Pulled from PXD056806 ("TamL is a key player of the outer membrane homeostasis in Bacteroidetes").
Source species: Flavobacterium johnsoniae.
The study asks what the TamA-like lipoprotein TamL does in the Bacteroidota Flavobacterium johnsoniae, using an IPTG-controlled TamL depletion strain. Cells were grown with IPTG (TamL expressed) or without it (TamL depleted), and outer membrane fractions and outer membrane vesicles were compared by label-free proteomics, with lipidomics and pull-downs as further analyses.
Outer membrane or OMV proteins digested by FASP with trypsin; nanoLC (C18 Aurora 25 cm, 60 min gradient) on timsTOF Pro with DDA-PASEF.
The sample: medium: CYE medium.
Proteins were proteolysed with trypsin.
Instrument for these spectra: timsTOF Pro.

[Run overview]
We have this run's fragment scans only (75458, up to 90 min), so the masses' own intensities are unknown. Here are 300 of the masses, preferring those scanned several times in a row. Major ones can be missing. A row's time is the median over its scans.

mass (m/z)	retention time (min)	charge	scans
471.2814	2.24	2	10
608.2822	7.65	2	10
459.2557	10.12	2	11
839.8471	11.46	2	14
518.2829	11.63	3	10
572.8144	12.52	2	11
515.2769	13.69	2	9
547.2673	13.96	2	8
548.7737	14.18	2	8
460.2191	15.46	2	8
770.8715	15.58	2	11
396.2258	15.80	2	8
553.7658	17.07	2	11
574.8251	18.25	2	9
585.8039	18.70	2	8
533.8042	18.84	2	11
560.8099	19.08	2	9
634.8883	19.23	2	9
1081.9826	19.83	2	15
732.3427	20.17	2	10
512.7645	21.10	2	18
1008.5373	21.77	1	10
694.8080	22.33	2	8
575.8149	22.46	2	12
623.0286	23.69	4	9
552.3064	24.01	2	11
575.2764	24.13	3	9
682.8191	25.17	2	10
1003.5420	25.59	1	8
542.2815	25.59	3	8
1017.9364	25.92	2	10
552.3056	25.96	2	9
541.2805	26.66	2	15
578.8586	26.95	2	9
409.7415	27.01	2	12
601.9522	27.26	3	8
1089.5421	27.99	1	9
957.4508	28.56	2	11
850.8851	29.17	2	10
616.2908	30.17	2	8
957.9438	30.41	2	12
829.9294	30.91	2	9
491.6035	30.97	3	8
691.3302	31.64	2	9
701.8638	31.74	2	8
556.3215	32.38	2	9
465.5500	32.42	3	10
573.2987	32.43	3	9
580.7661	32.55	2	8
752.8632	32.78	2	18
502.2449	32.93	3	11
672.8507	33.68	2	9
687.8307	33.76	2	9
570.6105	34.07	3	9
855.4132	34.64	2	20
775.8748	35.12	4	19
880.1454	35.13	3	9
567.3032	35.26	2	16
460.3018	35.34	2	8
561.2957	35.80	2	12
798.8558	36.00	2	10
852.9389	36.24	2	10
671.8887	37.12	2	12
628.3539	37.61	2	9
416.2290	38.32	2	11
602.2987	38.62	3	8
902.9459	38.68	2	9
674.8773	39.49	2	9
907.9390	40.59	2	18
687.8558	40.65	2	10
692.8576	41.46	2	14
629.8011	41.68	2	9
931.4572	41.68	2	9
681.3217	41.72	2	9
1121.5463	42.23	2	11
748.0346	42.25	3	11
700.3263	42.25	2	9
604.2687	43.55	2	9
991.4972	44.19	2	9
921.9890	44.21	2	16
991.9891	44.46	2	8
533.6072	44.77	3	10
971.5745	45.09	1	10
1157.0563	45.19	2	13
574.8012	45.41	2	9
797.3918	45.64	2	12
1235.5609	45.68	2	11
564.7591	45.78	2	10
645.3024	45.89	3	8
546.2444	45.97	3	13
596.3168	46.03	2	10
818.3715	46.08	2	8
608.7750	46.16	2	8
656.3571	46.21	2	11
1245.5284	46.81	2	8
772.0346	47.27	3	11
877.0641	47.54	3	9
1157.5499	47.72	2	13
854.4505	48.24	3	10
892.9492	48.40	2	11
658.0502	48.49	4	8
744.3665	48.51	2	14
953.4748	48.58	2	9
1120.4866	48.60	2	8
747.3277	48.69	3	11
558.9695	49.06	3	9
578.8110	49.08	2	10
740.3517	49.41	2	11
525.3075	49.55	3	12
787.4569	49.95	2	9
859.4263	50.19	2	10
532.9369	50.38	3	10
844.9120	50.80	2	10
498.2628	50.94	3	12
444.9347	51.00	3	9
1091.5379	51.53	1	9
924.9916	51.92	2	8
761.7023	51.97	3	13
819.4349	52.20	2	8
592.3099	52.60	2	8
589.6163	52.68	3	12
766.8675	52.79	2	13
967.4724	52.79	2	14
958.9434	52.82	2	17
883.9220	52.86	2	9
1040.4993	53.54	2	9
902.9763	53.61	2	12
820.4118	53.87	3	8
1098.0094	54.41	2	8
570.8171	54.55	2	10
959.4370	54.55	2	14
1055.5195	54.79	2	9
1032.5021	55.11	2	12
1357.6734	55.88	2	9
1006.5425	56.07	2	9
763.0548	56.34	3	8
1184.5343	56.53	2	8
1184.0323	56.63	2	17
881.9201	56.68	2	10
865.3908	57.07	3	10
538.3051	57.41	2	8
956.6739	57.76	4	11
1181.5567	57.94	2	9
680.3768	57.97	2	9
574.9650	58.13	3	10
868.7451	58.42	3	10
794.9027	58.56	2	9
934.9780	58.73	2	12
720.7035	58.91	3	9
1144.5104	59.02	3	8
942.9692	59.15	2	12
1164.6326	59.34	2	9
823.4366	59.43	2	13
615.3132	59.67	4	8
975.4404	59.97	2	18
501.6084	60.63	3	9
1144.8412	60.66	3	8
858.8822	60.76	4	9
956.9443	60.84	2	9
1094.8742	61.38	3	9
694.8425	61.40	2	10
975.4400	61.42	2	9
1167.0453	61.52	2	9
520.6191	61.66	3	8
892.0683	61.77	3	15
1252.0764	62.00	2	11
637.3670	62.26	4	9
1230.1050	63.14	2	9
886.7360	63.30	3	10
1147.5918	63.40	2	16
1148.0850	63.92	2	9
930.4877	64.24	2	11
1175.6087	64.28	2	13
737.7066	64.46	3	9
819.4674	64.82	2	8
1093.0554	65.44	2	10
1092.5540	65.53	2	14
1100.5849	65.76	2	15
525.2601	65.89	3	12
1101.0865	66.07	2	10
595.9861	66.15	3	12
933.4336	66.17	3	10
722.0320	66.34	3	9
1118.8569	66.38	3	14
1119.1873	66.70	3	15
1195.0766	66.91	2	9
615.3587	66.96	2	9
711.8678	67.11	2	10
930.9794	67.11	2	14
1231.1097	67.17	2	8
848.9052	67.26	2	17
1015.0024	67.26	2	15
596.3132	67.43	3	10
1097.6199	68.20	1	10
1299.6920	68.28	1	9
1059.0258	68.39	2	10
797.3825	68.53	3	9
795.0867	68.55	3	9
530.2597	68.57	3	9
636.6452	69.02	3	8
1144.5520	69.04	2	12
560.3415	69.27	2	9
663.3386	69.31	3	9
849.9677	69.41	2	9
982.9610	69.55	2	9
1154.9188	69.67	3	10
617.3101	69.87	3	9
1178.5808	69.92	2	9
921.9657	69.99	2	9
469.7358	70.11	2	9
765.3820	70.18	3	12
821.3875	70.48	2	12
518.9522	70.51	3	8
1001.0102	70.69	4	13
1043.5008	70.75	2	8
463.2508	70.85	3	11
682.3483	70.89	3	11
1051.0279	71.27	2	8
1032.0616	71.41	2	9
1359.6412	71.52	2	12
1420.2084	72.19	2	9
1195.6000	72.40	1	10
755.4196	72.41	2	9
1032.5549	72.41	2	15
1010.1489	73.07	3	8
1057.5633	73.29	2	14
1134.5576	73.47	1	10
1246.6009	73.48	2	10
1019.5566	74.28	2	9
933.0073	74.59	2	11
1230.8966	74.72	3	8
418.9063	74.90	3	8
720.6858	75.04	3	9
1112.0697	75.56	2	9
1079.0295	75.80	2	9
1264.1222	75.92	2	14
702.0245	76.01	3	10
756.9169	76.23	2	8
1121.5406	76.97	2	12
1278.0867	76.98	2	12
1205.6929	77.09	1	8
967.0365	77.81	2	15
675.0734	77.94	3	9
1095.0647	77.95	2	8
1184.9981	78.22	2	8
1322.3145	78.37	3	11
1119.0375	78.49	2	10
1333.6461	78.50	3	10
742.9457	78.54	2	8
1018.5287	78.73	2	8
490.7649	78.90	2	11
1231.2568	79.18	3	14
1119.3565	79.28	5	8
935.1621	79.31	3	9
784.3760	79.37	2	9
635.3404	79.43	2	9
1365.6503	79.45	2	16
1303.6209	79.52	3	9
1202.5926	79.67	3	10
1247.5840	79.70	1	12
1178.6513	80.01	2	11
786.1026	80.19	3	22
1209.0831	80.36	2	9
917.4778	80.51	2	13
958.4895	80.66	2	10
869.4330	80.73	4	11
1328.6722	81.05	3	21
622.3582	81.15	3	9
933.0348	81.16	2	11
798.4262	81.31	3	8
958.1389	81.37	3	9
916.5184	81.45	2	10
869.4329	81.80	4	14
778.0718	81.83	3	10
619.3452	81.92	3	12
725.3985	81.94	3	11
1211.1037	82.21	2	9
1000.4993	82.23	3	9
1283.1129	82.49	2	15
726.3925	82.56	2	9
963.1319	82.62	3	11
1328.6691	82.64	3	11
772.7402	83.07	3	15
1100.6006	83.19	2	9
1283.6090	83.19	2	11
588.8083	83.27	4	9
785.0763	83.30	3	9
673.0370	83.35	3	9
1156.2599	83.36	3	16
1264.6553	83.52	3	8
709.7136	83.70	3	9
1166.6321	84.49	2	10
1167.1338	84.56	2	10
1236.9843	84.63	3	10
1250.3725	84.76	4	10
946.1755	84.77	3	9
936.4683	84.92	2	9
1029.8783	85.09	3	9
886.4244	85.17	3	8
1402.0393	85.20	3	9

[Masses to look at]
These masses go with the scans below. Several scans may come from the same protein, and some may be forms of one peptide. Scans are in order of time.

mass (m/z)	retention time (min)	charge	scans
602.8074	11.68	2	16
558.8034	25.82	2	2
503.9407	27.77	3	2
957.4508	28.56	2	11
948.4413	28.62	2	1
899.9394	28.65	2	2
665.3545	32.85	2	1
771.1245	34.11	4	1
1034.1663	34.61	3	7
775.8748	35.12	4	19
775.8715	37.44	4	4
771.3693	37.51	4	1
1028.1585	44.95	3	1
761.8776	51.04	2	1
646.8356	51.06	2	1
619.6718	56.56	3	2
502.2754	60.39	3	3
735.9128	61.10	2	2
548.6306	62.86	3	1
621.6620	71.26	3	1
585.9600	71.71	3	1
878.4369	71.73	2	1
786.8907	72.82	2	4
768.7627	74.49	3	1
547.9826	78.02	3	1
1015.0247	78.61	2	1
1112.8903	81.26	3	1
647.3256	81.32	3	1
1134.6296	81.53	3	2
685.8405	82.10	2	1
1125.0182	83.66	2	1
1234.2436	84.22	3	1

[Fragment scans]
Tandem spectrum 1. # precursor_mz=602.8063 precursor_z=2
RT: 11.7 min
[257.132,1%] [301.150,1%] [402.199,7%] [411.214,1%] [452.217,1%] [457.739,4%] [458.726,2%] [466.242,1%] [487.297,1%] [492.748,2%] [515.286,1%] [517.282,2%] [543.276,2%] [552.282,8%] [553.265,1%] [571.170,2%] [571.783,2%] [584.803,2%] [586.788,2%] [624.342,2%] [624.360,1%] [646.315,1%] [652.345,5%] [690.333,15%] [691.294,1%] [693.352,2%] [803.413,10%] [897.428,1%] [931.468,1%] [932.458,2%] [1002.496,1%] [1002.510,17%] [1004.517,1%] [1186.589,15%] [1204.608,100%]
Proposed sequence: TTAQIHTNYR
Match probability: 99%
Labelled peaks:
internal-TAQ	301.150
b4	402.199
y3	452.217
y7++	466.242
y8-H2O++	492.748
b5	515.286
y9-H2O++	543.276
y9++	552.282
y4	553.265
a6	624.342
b6	652.345
y5	690.333
y6	803.413
y7	931.468
y8	1002.510
precursor	1204.608

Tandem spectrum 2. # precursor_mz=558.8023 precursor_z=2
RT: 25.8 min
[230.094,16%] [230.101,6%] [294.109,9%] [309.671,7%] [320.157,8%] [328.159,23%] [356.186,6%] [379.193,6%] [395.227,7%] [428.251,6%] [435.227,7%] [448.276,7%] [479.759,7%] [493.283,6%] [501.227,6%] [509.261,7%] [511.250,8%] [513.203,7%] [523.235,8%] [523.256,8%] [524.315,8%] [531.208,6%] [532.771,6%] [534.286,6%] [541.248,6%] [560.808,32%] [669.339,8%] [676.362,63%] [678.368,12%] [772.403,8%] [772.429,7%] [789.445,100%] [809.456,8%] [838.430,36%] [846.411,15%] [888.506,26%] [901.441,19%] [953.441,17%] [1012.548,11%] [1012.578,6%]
Proposed sequence: NNVLNNVTTK
Match probability: 90%
Labelled peaks:
b3	328.159
y7++	395.227
y4	448.276
y6	676.362
y7	789.445
y8	888.506

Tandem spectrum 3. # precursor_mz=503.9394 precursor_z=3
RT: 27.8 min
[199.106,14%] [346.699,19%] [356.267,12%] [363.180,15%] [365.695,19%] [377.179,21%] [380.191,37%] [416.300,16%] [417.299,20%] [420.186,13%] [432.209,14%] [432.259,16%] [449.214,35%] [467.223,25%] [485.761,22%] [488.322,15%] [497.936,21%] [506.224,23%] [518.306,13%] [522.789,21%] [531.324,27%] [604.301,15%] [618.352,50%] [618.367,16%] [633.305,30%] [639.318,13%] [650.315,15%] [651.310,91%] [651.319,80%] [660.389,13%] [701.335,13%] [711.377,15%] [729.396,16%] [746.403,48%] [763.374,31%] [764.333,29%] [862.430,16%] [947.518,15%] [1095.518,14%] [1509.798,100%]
Proposed sequence: HLESPSLQSDLKR
Match probability: 99%
Labelled peaks:
b3	380.191
y3	416.300
b4-H2O	449.214
b4	467.223
precursor-H2O+++	497.936
y4	531.324
b11++	604.301
y5	618.352
b6-H2O	633.305
b6	651.310
y6-NH3	729.396
y6	746.403
precursor	1509.798

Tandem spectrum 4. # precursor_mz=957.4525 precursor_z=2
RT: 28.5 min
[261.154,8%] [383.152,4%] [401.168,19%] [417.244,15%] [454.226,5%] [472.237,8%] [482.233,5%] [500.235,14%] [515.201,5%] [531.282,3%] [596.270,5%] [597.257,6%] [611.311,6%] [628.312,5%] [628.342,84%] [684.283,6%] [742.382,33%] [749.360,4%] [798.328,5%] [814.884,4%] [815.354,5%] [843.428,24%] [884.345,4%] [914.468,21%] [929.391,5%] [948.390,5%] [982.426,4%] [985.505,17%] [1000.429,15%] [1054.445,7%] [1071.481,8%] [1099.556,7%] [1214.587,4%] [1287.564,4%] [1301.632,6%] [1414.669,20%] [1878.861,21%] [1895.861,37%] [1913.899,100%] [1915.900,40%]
Proposed sequence: DGLDVNSNNAATNPNGVNK
Match probability: 99%
Labelled peaks:
y2	261.154
b4-H2O	383.152
b4	401.168
y4	417.244
a5	472.237
b5-H2O	482.233
b5	500.235
y5	531.282
b6-H2O	596.270
b6-NH3	597.257
y6-NH3	611.311
y6	628.342
b7-NH3	684.283
y7	742.382
b8-NH3	798.328
y16++	814.884
b8	815.354
y8	843.428
y9	914.468
b9	929.391
b10-H2O	982.426
y10	985.505
b10	1000.429
b11-NH3	1054.445
b11	1071.481
y11	1099.556
y14	1414.669
precursor	1913.899

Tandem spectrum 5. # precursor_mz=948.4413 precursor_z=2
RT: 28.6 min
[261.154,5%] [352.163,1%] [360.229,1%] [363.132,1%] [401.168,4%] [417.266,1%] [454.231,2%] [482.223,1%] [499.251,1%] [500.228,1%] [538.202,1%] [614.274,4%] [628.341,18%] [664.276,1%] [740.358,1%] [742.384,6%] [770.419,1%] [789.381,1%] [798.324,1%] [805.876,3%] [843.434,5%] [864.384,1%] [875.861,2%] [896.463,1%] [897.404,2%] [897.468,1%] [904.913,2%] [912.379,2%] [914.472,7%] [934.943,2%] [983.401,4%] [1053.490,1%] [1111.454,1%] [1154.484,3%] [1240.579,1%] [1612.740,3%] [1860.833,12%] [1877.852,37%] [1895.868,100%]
Proposed sequence: DGLDVNS(-h2o)NNAATNPNGVNK
Match probability: 45%
Other contenders: DGLDVNSNNAAT(-h2o)NPNGVNK (20%)
The fragments leave the site open.
Labelled peaks for the first candidate:
y2	261.154
y3	360.229
b4	401.168
b5-H2O	482.223
b5	500.228
b6	614.274
y6	628.341
y7	742.384
y16++	805.876
y8	843.434
y9-H2O	896.463
y9-H2O M+1	897.468
y9	914.472
b12	1154.484

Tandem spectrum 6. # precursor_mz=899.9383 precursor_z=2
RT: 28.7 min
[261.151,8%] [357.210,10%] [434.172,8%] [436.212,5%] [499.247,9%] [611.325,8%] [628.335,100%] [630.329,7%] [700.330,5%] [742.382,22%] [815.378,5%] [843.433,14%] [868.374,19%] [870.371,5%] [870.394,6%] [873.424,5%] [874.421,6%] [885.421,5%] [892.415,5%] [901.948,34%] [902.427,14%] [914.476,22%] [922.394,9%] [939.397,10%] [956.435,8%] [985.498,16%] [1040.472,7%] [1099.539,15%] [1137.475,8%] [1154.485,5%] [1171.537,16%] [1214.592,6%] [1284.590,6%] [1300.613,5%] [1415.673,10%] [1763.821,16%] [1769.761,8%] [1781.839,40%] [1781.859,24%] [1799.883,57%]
Compared with scan 4, the neutral mass is about 115.03 Da lighter. Shared peaks include that scan's y2, y6, y7, y8, y9, y10 and y11. Shifted by that mass: scan 4's b8 to 700.330 (b7 here), b11 to 956.435 (b10 here).
Proposed sequence: GLDVNSNNAATNPNGVNK
Match probability: 90%
Labelled peaks:
y2	261.151
b5	499.247
y6-NH3	611.325
y6	628.335
b7	700.330
y7	742.382
y8	843.433
b9-NH3	868.374
b9	885.421
y9	914.476
b10-NH3	939.397
b10	956.435
y10	985.498
b11-NH3	1040.472
y11	1099.539
b12-NH3	1154.485
b12	1171.537
y13	1300.613

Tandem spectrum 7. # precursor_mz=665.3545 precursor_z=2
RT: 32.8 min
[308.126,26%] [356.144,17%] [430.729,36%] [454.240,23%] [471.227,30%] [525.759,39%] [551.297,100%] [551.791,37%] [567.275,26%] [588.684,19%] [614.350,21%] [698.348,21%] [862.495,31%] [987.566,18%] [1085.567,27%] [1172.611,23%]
Proposed sequence: DINQLNDLKEK
Match probability: 90%
Labelled peaks:
b4	471.227
y9++	551.297
b5-NH3	567.275
y5-H2O	614.350
b6	698.348
y8	987.566

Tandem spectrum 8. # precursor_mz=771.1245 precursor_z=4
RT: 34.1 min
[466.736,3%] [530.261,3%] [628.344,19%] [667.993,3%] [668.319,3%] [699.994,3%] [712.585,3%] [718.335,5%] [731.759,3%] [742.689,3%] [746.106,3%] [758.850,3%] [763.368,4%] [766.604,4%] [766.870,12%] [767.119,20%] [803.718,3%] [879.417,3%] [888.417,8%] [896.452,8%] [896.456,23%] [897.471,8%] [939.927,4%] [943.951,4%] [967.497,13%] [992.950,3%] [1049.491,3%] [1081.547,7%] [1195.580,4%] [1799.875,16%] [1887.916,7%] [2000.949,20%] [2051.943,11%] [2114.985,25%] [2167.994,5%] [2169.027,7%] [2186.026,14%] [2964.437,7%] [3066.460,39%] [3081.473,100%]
Proposed sequence: TTAQIHTNYRDGLDVNSNNAAT(-h2o)NPNGVNK
Match probability: 40%
Labelled peaks:
y6	628.344
precursor-NH3++++	766.870
precursor-NH3++++ M+1	767.119
y9-NH3	879.417
y9	896.456
y19-NH3++	939.927
b17++	943.951
y10	967.497
b19-NH3++	1049.491
y11	1081.547
y12	1195.580
b16	1799.875
b18	2000.949
b19	2114.985
b20-H2O	2167.994
b20-NH3	2169.027
b20	2186.026
precursor	3081.473

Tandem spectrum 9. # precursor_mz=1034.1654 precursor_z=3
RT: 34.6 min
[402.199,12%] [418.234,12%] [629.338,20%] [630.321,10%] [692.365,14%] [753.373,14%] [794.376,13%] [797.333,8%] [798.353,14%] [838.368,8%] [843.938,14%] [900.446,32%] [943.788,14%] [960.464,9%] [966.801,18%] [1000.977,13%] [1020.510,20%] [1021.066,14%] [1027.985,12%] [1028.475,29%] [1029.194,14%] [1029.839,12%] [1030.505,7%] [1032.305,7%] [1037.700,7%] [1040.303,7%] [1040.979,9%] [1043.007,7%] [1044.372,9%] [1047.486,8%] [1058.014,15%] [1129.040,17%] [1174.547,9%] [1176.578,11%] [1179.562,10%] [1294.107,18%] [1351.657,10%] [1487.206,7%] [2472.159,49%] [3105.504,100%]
Proposed sequence: TTAQIHTNYRDGLDVNSNNAATNPNGVN(deam)K
Match probability: 45%
Other contenders: TTAQIHTNYRDGLDVNSNNAATNPN(deam)GVNK (35%); TTAQIHTNYRDGLDVNSNNAATNPNGVNK as its M+1 isotope (5%)
Labelled peaks for the first candidate:
b4	402.199
y4	418.234
y6	629.338
b16++	900.446
y27+++	966.801
b18++	1000.977
precursor-NH3+++	1028.475
b9	1030.505
b19++	1058.014
b21++	1129.040
y22++	1174.547
b22++	1179.562
b23	2472.159

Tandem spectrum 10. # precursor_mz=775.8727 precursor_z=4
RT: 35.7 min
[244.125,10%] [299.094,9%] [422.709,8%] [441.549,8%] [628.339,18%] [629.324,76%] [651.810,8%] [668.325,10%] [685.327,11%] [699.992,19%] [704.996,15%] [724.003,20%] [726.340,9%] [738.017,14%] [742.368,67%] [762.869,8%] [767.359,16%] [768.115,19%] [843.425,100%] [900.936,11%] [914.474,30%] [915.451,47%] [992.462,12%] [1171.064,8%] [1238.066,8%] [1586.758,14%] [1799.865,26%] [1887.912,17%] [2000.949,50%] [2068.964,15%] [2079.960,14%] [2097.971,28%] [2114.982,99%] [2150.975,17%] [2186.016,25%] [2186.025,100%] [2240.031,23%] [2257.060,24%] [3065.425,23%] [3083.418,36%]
Proposed sequence: TTAQIHTNYRDGLDVNSNNAATNPN(deam)GVNK
Match probability: 70%
Other contenders: TTAQIHTNYRDGLDVNSNNAATNPNGVN(deam)K (10%)
The fragments leave the site open.
Labelled peaks for the first candidate:
y8++	422.709
y6	629.324
y7-NH3	726.340
b15++	843.425
y9	915.451
b18-NH3++	992.462
b14	1586.758
b16	1799.865
b18	2000.949
b19-NH3	2097.971
b19	2114.982
b20	2186.025
b21-NH3	2240.031
b21	2257.060

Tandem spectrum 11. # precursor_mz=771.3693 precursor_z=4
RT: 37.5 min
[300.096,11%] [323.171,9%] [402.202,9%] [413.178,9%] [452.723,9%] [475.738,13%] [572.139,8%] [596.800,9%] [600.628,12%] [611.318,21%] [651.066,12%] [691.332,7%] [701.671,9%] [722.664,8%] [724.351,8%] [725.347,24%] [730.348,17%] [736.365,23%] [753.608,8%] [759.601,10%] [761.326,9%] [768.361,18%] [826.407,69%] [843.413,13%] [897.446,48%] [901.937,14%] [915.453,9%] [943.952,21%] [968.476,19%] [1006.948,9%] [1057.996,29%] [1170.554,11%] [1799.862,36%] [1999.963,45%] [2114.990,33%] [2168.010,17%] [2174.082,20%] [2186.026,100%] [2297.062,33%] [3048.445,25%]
Proposed sequence: TTAQIHTNYRDGLDVNSNNAATNPN(-nh3)GVNK
Match probability: 20%
Other contenders: TTAQIHTNYRDGLDVNSNNAATNPNGVN(-nh3)K (20%)
The fragments leave the site open.
Labelled peaks for the first candidate:
b4	402.202
y10-H2O++	475.738
b16+++	600.628
y6	611.318
y7	725.347
b13++	736.365
y8	826.407
b15++	843.413
y9	897.446
b17++	943.952
y10	968.476
b19++	1057.996
b22-H2O++	1170.554
b16	1799.862
b19	2114.990
b20-H2O	2168.010
b20	2186.026

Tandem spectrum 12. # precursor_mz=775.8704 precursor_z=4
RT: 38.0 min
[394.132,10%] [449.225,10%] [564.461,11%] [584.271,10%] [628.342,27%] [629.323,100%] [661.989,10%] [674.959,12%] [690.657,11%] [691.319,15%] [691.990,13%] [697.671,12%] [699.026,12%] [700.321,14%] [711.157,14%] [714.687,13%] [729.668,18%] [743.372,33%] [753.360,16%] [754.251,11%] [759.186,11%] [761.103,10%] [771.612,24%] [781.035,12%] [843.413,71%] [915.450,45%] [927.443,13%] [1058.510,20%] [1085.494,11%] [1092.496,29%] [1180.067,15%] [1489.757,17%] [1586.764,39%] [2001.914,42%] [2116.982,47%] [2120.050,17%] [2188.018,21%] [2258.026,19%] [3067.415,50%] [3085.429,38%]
Proposed sequence: TTAQIHTNYRDGLDVNSNNAATNPN(deam)GVNK
Match probability: 20%
Other contenders: TTAQIHTNYRDGLDVNSNNAATNPNGVN(deam)K (5%)
The fragments leave the site open.
Labelled peaks for the first candidate:
y9-H2O++	449.225
y6	629.323
y7	743.372
precursor-NH3++++	771.612
b15++	843.413
y9	915.450
b14	1586.764

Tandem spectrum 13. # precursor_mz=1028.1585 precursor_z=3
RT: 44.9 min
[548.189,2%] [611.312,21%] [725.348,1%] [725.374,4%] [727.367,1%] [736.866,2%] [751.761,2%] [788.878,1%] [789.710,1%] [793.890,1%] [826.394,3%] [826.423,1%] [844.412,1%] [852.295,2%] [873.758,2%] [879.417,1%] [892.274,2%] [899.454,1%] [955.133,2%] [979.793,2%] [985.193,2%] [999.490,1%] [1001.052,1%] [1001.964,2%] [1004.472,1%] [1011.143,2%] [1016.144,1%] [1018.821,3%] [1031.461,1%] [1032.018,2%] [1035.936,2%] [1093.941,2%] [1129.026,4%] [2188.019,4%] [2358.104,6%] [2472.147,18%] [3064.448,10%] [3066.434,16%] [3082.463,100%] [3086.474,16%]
Proposed sequence: TTAQIHTNYRDGLDVNSNNAATNPN(-nh3)GVNK
Match probability: 15%
Other contenders: TTAQIHTNYRDGLDVNSNNAATNPNGVN(-nh3)K (15%)
The fragments leave the site open.
Labelled peaks for the first candidate:
y6	611.312
y7	725.348
b13-H2O++	727.367
b14++	793.890
y8	826.394
y9-H2O	879.417
b21++	1129.026
b22	2358.104
b23	2472.147
precursor	3082.463

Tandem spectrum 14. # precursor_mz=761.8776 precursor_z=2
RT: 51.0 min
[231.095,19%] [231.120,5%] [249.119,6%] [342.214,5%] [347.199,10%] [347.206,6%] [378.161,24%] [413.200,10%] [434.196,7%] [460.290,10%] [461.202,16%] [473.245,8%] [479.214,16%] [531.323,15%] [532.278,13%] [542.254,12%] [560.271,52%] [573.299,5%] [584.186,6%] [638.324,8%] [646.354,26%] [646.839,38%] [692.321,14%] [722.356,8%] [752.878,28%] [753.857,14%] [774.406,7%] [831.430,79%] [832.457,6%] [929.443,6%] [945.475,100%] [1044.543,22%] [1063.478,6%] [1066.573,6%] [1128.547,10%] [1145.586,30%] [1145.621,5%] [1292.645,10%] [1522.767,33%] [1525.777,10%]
Proposed sequence: TEFTVNGQDALATR
Match probability: 99%
Labelled peaks:
b2	231.095
y3	347.206
b3	378.161
y4	460.290
b4-H2O	461.202
y9++	473.245
b4	479.214
y5	531.323
b5-H2O	560.271
y11++	573.299
y12-NH3++	638.324
y6	646.354
y12++	646.839
b6	692.321
precursor-H2O++	752.878
y7	774.406
y8	831.430
y9	945.475
y10	1044.543
b10	1063.478
y11-NH3	1128.547
y11	1145.586
y12	1292.645

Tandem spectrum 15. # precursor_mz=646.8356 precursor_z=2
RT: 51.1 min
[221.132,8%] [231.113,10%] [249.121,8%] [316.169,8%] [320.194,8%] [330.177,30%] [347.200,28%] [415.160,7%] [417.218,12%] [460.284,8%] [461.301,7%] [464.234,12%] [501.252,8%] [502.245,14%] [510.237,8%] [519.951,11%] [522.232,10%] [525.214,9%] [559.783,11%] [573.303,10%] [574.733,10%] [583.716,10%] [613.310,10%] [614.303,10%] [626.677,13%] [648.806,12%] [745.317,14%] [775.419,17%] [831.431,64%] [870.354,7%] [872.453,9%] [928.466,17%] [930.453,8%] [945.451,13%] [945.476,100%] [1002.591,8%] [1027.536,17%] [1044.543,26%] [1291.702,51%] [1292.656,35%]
Relative to scan 14, this peptide measures about 230.08 Da lighter. Shared peaks include that scan's y3, y4, y8, y9, y10 and y11++.
Proposed sequence: FTVNGQDALATR
Match probability: 99%
Labelled peaks:
a2	221.132
b2-H2O	231.113
b2	249.121
a3	320.194
b3-H2O	330.177
y3	347.200
internal-NGQD	415.160
y4	460.284
y9-H2O++	464.234
b5-H2O	501.252
y11++	573.303
b7-NH3	745.317
y8	831.431
b9-H2O	928.466
y9	945.476
y10-NH3	1027.536
y10	1044.543
precursor	1292.656

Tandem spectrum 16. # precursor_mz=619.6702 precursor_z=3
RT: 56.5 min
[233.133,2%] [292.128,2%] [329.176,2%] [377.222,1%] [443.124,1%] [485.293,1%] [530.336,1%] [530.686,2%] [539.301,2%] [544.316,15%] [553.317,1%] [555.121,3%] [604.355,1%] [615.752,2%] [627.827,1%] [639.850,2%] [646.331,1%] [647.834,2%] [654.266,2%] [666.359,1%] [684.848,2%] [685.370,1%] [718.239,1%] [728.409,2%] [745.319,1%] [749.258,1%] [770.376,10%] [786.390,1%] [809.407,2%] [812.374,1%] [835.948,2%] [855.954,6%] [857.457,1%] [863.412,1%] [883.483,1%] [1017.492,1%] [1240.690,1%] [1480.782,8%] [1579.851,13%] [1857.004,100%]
Proposed sequence: GRGGVVEDIRVDNIVMK
Match probability: 90%
Labelled peaks:
y3	377.222
y9++	544.316
y5	604.355
y11++	666.359
b8	770.376
b16++	855.954
b14	1480.782
b15	1579.851
precursor	1857.004

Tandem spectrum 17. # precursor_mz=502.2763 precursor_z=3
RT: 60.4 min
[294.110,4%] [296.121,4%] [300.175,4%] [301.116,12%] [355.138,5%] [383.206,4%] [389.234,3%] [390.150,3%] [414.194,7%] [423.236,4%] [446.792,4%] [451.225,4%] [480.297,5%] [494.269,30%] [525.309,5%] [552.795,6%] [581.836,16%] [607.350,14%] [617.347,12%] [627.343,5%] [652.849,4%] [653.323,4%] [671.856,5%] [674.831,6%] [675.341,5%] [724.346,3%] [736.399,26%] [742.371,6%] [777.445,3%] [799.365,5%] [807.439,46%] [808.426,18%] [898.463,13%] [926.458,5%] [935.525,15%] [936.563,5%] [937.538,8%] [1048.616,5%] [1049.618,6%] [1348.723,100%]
Proposed sequence: GVDANLKAEIATFR
Match probability: 99%
Labelled peaks:
internal-DAN	301.116
y3	423.236
y4	494.269
y10++	581.836
y5	607.350
y11++	617.347
y6	736.399
y7	807.439
b9	898.463
y8	935.525
y9	1048.616
y12	1348.723

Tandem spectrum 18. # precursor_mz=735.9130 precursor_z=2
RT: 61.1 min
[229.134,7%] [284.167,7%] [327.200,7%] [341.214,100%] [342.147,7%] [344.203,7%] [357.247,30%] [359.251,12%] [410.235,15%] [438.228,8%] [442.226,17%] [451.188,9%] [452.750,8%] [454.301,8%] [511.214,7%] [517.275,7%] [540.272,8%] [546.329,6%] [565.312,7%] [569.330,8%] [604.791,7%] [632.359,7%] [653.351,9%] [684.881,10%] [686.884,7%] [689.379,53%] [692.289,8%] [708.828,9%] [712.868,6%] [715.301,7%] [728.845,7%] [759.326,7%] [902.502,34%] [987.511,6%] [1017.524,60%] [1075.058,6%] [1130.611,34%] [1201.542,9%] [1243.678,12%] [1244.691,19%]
Proposed sequence: NIILDNVGSSTPIK
Match probability: 99%
Labelled peaks:
b3	341.214
y3	357.247
internal-LDNV	442.226
b4	454.301
b5	569.330
y6	632.359
y7	689.379
y9	902.502
y10	1017.524
y11	1130.611
y12	1243.678

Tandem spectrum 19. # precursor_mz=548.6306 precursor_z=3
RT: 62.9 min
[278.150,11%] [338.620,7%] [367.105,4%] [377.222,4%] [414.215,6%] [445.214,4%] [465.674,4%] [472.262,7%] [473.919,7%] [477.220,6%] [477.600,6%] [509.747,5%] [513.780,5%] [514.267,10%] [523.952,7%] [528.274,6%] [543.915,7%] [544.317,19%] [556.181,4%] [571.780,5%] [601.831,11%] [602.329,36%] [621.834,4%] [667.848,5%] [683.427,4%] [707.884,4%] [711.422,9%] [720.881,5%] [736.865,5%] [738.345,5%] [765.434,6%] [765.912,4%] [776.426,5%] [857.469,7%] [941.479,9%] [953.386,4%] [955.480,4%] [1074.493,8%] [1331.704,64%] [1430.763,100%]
Proposed sequence: GGVVEDIRVDNIVMK
Match probability: 99%
Labelled peaks:
y2	278.150
y3	377.222
y9++	544.317
y10++	601.831
y11	1331.704
y12	1430.763

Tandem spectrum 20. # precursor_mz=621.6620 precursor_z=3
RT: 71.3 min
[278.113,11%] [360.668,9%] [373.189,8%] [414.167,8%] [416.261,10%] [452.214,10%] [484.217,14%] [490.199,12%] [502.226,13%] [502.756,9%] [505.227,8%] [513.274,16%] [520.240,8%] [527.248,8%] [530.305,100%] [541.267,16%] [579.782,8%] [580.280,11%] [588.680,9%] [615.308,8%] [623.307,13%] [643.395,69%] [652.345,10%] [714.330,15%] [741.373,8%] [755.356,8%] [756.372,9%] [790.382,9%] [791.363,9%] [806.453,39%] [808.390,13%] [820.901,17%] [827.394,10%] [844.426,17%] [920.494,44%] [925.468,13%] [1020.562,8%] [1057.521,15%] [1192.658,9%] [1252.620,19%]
Proposed sequence: GASTANIGTAVNYINQIR
Match probability: 90%
Labelled peaks:
internal-NY	278.113
y3	416.261
b6-H2O	484.217
b6	502.226
y4-NH3	513.274
y4	530.305
b7	615.308
y5	643.395
y6	806.453
b10-NH3	827.394
b10	844.426
y7	920.494
b11-H2O	925.468
b12	1057.521

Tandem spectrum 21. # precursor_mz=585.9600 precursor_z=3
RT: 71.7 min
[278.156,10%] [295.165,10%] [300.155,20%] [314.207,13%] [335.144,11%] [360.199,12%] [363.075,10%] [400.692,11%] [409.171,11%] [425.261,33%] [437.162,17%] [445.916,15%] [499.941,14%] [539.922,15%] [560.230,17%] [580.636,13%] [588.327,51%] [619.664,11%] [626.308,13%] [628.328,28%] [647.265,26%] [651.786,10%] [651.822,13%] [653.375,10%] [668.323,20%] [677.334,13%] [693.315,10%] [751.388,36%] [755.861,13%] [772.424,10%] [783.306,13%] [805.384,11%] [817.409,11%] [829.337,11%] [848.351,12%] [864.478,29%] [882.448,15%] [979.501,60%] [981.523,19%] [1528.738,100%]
Proposed sequence: NLGTDYIDLYYLHR
Match probability: 99%
Labelled peaks:
y3	425.261
y4	588.327
y9++	628.328
b6-NH3	647.265
y10-NH3++	677.334
y5	751.388
y6	864.478
y7	979.501
y12	1528.738

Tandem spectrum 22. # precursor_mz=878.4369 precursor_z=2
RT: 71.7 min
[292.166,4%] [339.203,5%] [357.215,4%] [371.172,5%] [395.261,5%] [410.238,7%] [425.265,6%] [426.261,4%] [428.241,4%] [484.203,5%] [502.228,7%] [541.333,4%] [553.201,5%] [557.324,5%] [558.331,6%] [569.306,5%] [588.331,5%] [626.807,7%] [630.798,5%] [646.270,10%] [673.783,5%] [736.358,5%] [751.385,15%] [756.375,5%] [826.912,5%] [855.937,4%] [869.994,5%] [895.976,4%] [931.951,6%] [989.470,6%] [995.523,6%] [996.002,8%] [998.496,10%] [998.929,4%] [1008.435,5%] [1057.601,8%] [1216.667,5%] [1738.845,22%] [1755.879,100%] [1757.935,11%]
The same neutral mass as scan 21, in a different charge state and at about the same time. Shared peaks include scan 21's y3, y4 and y5.
Proposed sequence: NLGTDYIDLYYLHR
Match probability: 90%
Labelled peaks:
y3	425.265
b5-NH3	484.203
y4	588.331
b6-H2O	646.270
y11++	736.358
y5	751.385
y12-NH3++	756.375
precursor	1755.879

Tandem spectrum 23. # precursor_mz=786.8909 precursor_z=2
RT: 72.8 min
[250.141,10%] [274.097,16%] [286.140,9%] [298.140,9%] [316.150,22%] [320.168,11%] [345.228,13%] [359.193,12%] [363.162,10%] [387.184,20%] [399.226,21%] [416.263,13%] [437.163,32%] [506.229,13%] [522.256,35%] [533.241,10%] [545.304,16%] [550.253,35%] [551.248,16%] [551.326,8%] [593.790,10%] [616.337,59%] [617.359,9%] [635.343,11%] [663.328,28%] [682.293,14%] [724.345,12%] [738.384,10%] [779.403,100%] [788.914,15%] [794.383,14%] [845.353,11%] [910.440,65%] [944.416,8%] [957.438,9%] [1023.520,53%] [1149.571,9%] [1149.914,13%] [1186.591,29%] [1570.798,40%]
Proposed sequence: ISDAYLMYAEAAVR
Match probability: 99%
Labelled peaks:
b3-H2O	298.140
b3	316.150
y3	345.228
a4	359.193
b4	387.184
y4	416.263
internal-SDAY	437.163
a5	522.256
y5	545.304
b5	550.253
y10++	593.790
y6	616.337
a6	635.343
b6	663.328
y7	779.403
b7	794.383
y8	910.440
b8	957.438
y9	1023.520
y10	1186.591

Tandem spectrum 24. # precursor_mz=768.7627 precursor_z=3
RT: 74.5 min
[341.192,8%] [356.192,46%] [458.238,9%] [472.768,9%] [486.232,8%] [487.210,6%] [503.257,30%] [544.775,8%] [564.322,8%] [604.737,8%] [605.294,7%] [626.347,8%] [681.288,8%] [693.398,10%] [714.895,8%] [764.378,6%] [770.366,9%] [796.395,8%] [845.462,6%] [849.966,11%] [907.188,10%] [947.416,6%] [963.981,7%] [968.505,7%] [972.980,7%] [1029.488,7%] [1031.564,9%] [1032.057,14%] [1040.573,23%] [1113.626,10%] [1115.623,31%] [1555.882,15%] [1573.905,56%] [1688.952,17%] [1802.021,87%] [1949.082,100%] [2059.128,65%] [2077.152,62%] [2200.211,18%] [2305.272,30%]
Proposed sequence: NLQFIDPLLHGIKPIENNTK
Match probability: 90%
Labelled peaks:
b3	356.192
y4-H2O	458.238
b4-NH3	486.232
b4	503.257
y5	605.294
y10	1113.626
y14-H2O	1555.882
y14	1573.905
y15	1688.952
y16	1802.021
y17	1949.082
y18-H2O	2059.128
y18	2077.152

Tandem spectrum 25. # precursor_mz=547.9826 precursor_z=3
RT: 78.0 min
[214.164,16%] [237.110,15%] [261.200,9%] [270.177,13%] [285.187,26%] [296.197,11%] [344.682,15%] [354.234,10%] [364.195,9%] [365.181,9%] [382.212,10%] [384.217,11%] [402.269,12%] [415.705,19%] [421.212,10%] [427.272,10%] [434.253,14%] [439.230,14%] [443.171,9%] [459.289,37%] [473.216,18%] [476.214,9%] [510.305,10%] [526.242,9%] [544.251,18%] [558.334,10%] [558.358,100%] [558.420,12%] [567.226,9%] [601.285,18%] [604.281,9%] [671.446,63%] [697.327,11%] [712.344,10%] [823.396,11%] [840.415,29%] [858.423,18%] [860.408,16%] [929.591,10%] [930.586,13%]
Proposed sequence: QLAC(cam)AGIGSLLVGAALK
Match probability: 99%
Labelled peaks:
a3	285.187
y4	402.269
y9-H2O++	427.272
y5	459.289
b4	473.216
b5-H2O	526.242
b5	544.251
y6	558.358
b6	601.285
y7	671.446
b7-NH3	697.327
b9	858.423

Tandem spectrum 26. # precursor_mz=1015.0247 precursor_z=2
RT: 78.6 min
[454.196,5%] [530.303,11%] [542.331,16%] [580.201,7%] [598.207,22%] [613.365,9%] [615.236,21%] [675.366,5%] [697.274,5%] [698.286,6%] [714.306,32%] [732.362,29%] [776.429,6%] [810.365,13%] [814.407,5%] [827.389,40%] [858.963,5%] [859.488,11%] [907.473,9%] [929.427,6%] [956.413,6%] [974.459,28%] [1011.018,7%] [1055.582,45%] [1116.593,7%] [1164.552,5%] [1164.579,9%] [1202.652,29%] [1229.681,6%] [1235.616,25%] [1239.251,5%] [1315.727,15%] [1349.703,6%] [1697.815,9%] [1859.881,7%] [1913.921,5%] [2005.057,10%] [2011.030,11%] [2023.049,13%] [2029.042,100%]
Proposed sequence: N(deam)GAQNEVIFPIISDGNAIR
Match probability: 45%
Other contenders: NGAQN(deam)EVIFPIISDGNAIR (20%); NGAQ(deam)NEVIFPIISDGNAIR (20%)
The fragments leave the site open.
Labelled peaks for the first candidate:
y5	530.303
b6-NH3	598.207
b6	615.236
b7-NH3	697.274
b7	714.306
y7	732.362
b8-NH3	810.365
b8	827.389
b9	974.459
y10	1055.582
y11	1202.652
y12	1315.727
precursor	2029.042

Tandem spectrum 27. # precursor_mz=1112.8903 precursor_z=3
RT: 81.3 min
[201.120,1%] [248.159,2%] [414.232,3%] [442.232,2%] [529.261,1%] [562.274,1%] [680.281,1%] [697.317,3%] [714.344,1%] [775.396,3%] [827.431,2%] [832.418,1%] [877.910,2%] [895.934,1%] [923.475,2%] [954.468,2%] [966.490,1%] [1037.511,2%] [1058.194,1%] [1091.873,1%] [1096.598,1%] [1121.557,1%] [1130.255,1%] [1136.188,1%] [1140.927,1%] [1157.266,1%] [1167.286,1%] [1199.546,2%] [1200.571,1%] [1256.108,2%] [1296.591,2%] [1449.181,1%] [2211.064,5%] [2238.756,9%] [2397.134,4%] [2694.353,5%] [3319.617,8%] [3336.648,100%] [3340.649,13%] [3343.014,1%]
Proposed sequence: LDNVSNALINNNFPFNPTDIFIEADGKDTK
Match probability: 90%
Labelled peaks:
a2	201.120
y2	248.159
b4	442.232
b5	529.261
b7-NH3	697.317
b7	714.344
y14++	775.396
b8	827.431
y15++	832.418
b9-NH3	923.475
y17++	954.468
y21	2397.134
y24	2694.353
precursor	3336.648

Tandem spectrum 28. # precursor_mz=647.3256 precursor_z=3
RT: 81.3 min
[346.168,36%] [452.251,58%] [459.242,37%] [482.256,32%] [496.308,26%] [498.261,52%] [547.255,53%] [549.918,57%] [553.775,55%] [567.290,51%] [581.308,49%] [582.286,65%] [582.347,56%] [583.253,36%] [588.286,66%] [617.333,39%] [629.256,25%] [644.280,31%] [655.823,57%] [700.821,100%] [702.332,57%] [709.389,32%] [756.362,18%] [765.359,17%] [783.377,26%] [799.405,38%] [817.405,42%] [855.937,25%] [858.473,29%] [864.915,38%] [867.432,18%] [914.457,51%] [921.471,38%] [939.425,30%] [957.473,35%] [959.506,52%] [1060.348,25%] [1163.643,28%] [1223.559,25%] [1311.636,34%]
Proposed sequence: unidentified

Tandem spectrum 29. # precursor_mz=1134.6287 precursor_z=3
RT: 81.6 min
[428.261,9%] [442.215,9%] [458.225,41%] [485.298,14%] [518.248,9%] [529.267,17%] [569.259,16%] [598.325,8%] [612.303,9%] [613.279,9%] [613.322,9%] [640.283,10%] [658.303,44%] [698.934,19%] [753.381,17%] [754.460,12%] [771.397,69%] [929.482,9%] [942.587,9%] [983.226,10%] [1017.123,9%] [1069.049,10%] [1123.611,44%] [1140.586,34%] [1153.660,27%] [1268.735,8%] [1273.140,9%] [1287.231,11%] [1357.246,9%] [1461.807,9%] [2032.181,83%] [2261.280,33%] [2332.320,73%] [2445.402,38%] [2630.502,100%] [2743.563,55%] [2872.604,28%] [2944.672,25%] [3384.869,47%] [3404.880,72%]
Proposed sequence: not identified
Seems to contain ions of: TGDALAELGQLATQPEANIIKLPNISASVPQLK (3+), giving b5 458.225, b7 658.303, b12 1140.586, y11 1153.660, y19 2032.181, y21 2261.280, y22 2332.320, y23 2445.402, y25 2630.502, y26 2743.563, y27 2872.604

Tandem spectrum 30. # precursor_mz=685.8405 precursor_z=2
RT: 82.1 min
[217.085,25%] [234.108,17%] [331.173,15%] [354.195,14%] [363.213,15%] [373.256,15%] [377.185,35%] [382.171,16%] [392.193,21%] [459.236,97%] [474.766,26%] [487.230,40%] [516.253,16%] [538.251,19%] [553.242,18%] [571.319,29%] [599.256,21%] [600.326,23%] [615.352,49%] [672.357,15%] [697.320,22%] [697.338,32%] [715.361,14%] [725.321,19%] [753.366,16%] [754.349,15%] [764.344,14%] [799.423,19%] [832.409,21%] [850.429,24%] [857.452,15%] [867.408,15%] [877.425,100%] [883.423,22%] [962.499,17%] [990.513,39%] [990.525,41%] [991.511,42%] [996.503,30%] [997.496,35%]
Proposed sequence: MGANIINYIFTN
Match probability: 90%
Labelled peaks:
y2-NH3	217.085
y2	234.108
a5	459.236
b5	487.230
b6	600.326
b7-NH3	697.338
y6-H2O	753.366
y6-NH3	754.349
y7-NH3	867.408
b8	877.425
b9	990.513
b9 M+1	991.511

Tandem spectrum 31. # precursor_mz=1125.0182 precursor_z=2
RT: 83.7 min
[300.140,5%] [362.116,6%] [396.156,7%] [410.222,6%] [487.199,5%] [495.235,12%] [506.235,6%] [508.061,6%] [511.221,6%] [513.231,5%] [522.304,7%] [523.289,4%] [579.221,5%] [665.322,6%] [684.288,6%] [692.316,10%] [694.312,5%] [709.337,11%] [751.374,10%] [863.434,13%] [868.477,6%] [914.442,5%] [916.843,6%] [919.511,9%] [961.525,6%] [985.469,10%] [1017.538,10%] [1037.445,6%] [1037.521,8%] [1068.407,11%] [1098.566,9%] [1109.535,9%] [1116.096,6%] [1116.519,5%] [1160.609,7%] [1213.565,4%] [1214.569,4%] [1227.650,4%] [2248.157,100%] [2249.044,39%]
Proposed sequence: NDMFALC(cam)ALDLAYNDLYAR
Match probability: 90%
Labelled peaks:
y4	522.304
b5	579.221
b6	692.316
y6	751.374
y7	914.442
y8	985.469
y9	1098.566
precursor-NH3++	1116.519
y10	1213.565
y10 M+1	1214.569
precursor	2249.044

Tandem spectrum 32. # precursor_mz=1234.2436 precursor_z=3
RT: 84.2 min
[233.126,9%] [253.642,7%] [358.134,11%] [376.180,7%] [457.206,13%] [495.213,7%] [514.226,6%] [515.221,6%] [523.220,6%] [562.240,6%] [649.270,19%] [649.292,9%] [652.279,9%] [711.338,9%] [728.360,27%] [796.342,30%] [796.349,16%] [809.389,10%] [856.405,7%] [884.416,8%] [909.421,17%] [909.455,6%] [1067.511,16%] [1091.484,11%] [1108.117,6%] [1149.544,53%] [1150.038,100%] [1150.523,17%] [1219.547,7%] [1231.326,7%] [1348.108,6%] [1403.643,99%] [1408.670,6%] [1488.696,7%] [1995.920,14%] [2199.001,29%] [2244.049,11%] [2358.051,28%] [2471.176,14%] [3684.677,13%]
Proposed sequence: NNEVGTLC(cam)TEIINSGYTFANVPYAYLFSADNDK
Match probability: 90%
Labelled peaks:
b3	358.134
y3	376.180
b4	457.206
b5	514.226
y5	562.240
y6	649.270
b7-NH3	711.338
b7	728.360
y7	796.349
y8	909.421
y24-NH3++	1348.108
y12	1403.643
b18-H2O	1995.920
b20	2199.001

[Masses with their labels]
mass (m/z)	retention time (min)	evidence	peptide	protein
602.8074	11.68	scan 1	TTAQIHTNYR	Outer membrane protein beta-barrel domain-containing protein (A5FKD0)
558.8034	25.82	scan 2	NNVLNNVTTK	Polygalacturonase-like protein Glycoside hydrolase family 28 (A5FCH6)
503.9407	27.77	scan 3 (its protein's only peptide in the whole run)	HLESPSLQSDLKR	Methylenetetrahydrofolate reductase (A0A1M6QZE5) (rests on one peptide)
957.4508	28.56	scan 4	DGLDVNSNNAATNPNGVNK	Outer membrane protein beta-barrel domain-containing protein (A5FKD0)
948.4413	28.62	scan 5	DGLDVNS(-h2o)NNAATNPNGVNK (only a guess)	Outer membrane protein beta-barrel domain-containing protein (A5FKD0), if the peptide is right
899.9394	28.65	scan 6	GLDVNSNNAATNPNGVNK	Outer membrane protein beta-barrel domain-containing protein (A5FKD0)
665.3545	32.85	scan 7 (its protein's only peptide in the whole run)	DINQLNDLKEK	NADP-dependent 3-hydroxy acid dehydrogenase YdfG (A0A1M5VLX0) (rests on one peptide)
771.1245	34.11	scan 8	TTAQIHTNYRDGLDVNSNNAAT(-h2o)NPNGVNK (only a guess)	Outer membrane protein beta-barrel domain-containing protein (A5FKD0), if the peptide is right
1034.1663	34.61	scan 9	TTAQIHTNYRDGLDVNSNNAATNPNGVN(deam)K (modification uncertain)	Outer membrane protein beta-barrel domain-containing protein (A5FKD0)
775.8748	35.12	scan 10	TTAQIHTNYRDGLDVNSNNAATNPN(deam)GVNK (uncertain)	Outer membrane protein beta-barrel domain-containing protein (A5FKD0), if the peptide is right
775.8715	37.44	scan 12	TTAQIHTNYRDGLDVNSNNAATNPN(deam)GVNK (only a guess)	Outer membrane protein beta-barrel domain-containing protein (A5FKD0), if the peptide is right
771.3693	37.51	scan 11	TTAQIHTNYRDGLDVNSNNAATNPN(-nh3)GVNK (only a guess)	Outer membrane protein beta-barrel domain-containing protein (A5FKD0), if the peptide is right
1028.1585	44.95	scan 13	TTAQIHTNYRDGLDVNSNNAATNPN(-nh3)GVNK (only a guess)	Outer membrane protein beta-barrel domain-containing protein (A5FKD0), if the peptide is right
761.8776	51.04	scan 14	TEFTVNGQDALATR	Outer membrane protein beta-barrel domain-containing protein (A5FKD0)
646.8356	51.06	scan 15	FTVNGQDALATR	Outer membrane protein beta-barrel domain-containing protein (A5FKD0)
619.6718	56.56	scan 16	GRGGVVEDIRVDNIVMK	Polygalacturonase-like protein Glycoside hydrolase family 28 (A5FCH6)
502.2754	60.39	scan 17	GVDANLKAEIATFR	RagB/SusD domain protein (A5FK32)
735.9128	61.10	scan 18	NIILDNVGSSTPIK	Polygalacturonase-like protein Glycoside hydrolase family 28 (A5FCH6)
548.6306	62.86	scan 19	GGVVEDIRVDNIVMK	Polygalacturonase-like protein Glycoside hydrolase family 28 (A5FCH6)
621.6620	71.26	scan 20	GASTANIGTAVNYINQIR	RagB/SusD domain protein (A5FK32)
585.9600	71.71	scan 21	NLGTDYIDLYYLHR	Predicted oxidoreductase (A0A1M5NMP8)
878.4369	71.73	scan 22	NLGTDYIDLYYLHR	Predicted oxidoreductase (A0A1M5NMP8)
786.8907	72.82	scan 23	ISDAYLMYAEAAVR	RagB/SusD domain protein (A5FK32)
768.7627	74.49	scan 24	NLQFIDPLLHGIKPIENNTK	PrgI family protein (A0A1M5TU18)
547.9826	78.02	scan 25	QLAC(cam)AGIGSLLVGAALK	PrgI family protein (A0A1M5TU18)
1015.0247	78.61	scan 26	N(deam)GAQNEVIFPIISDGNAIR (site uncertain)	RagB/SusD domain protein (A5FK32)
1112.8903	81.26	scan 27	LDNVSNALINNNFPFNPTDIFIEADGKDTK	Polygalacturonase-like protein Glycoside hydrolase family 28 (A5FCH6)
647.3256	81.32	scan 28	no label	-
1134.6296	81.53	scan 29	no label	-
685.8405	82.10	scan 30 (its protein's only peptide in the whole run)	MGANIINYIFTN	DUF4159 domain-containing protein (A0A1M5IEB9) (rests on one peptide)
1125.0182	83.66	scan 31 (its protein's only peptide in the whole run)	NDMFALC(cam)ALDLAYNDLYAR	Fjoh_2168 (rests on one peptide)
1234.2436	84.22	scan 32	NNEVGTLC(cam)TEIINSGYTFANVPYAYLFSADNDK	RagB/SusD domain protein (A5FK32)

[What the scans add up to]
- Scans 1, 4, 6, 9, 14 and 15: 6 peptides of Outer membrane protein beta-barrel domain-containing protein (Fjoh_1311, A5FKD0). These scans cover residues 240-282 of its 308 residues. Scans 5, 8, 10, 11, 12 and 13 may belong here too.
- Scans 2, 16, 18, 19 and 27: 5 peptides of Polygalacturonase-like protein Glycoside hydrolase family 28 (Fjoh_4088, A5FCH6). These scans cover residues 326-342, 444-457, 464-493 and 499-508 of its 522 residues.
- Scans 17, 20, 23, 26 and 32: 5 peptides of RagB/SusD domain protein (Fjoh_1406, A5FK32). These scans cover residues 154-167, 261-312 and 416-447 of its 534 residues.
- Scans 24 and 25: 2 peptides of PrgI family protein (SAMN05444388_11241, A0A1M5TU18). These scans cover residues 3-22 and 28-44 of its 74 residues.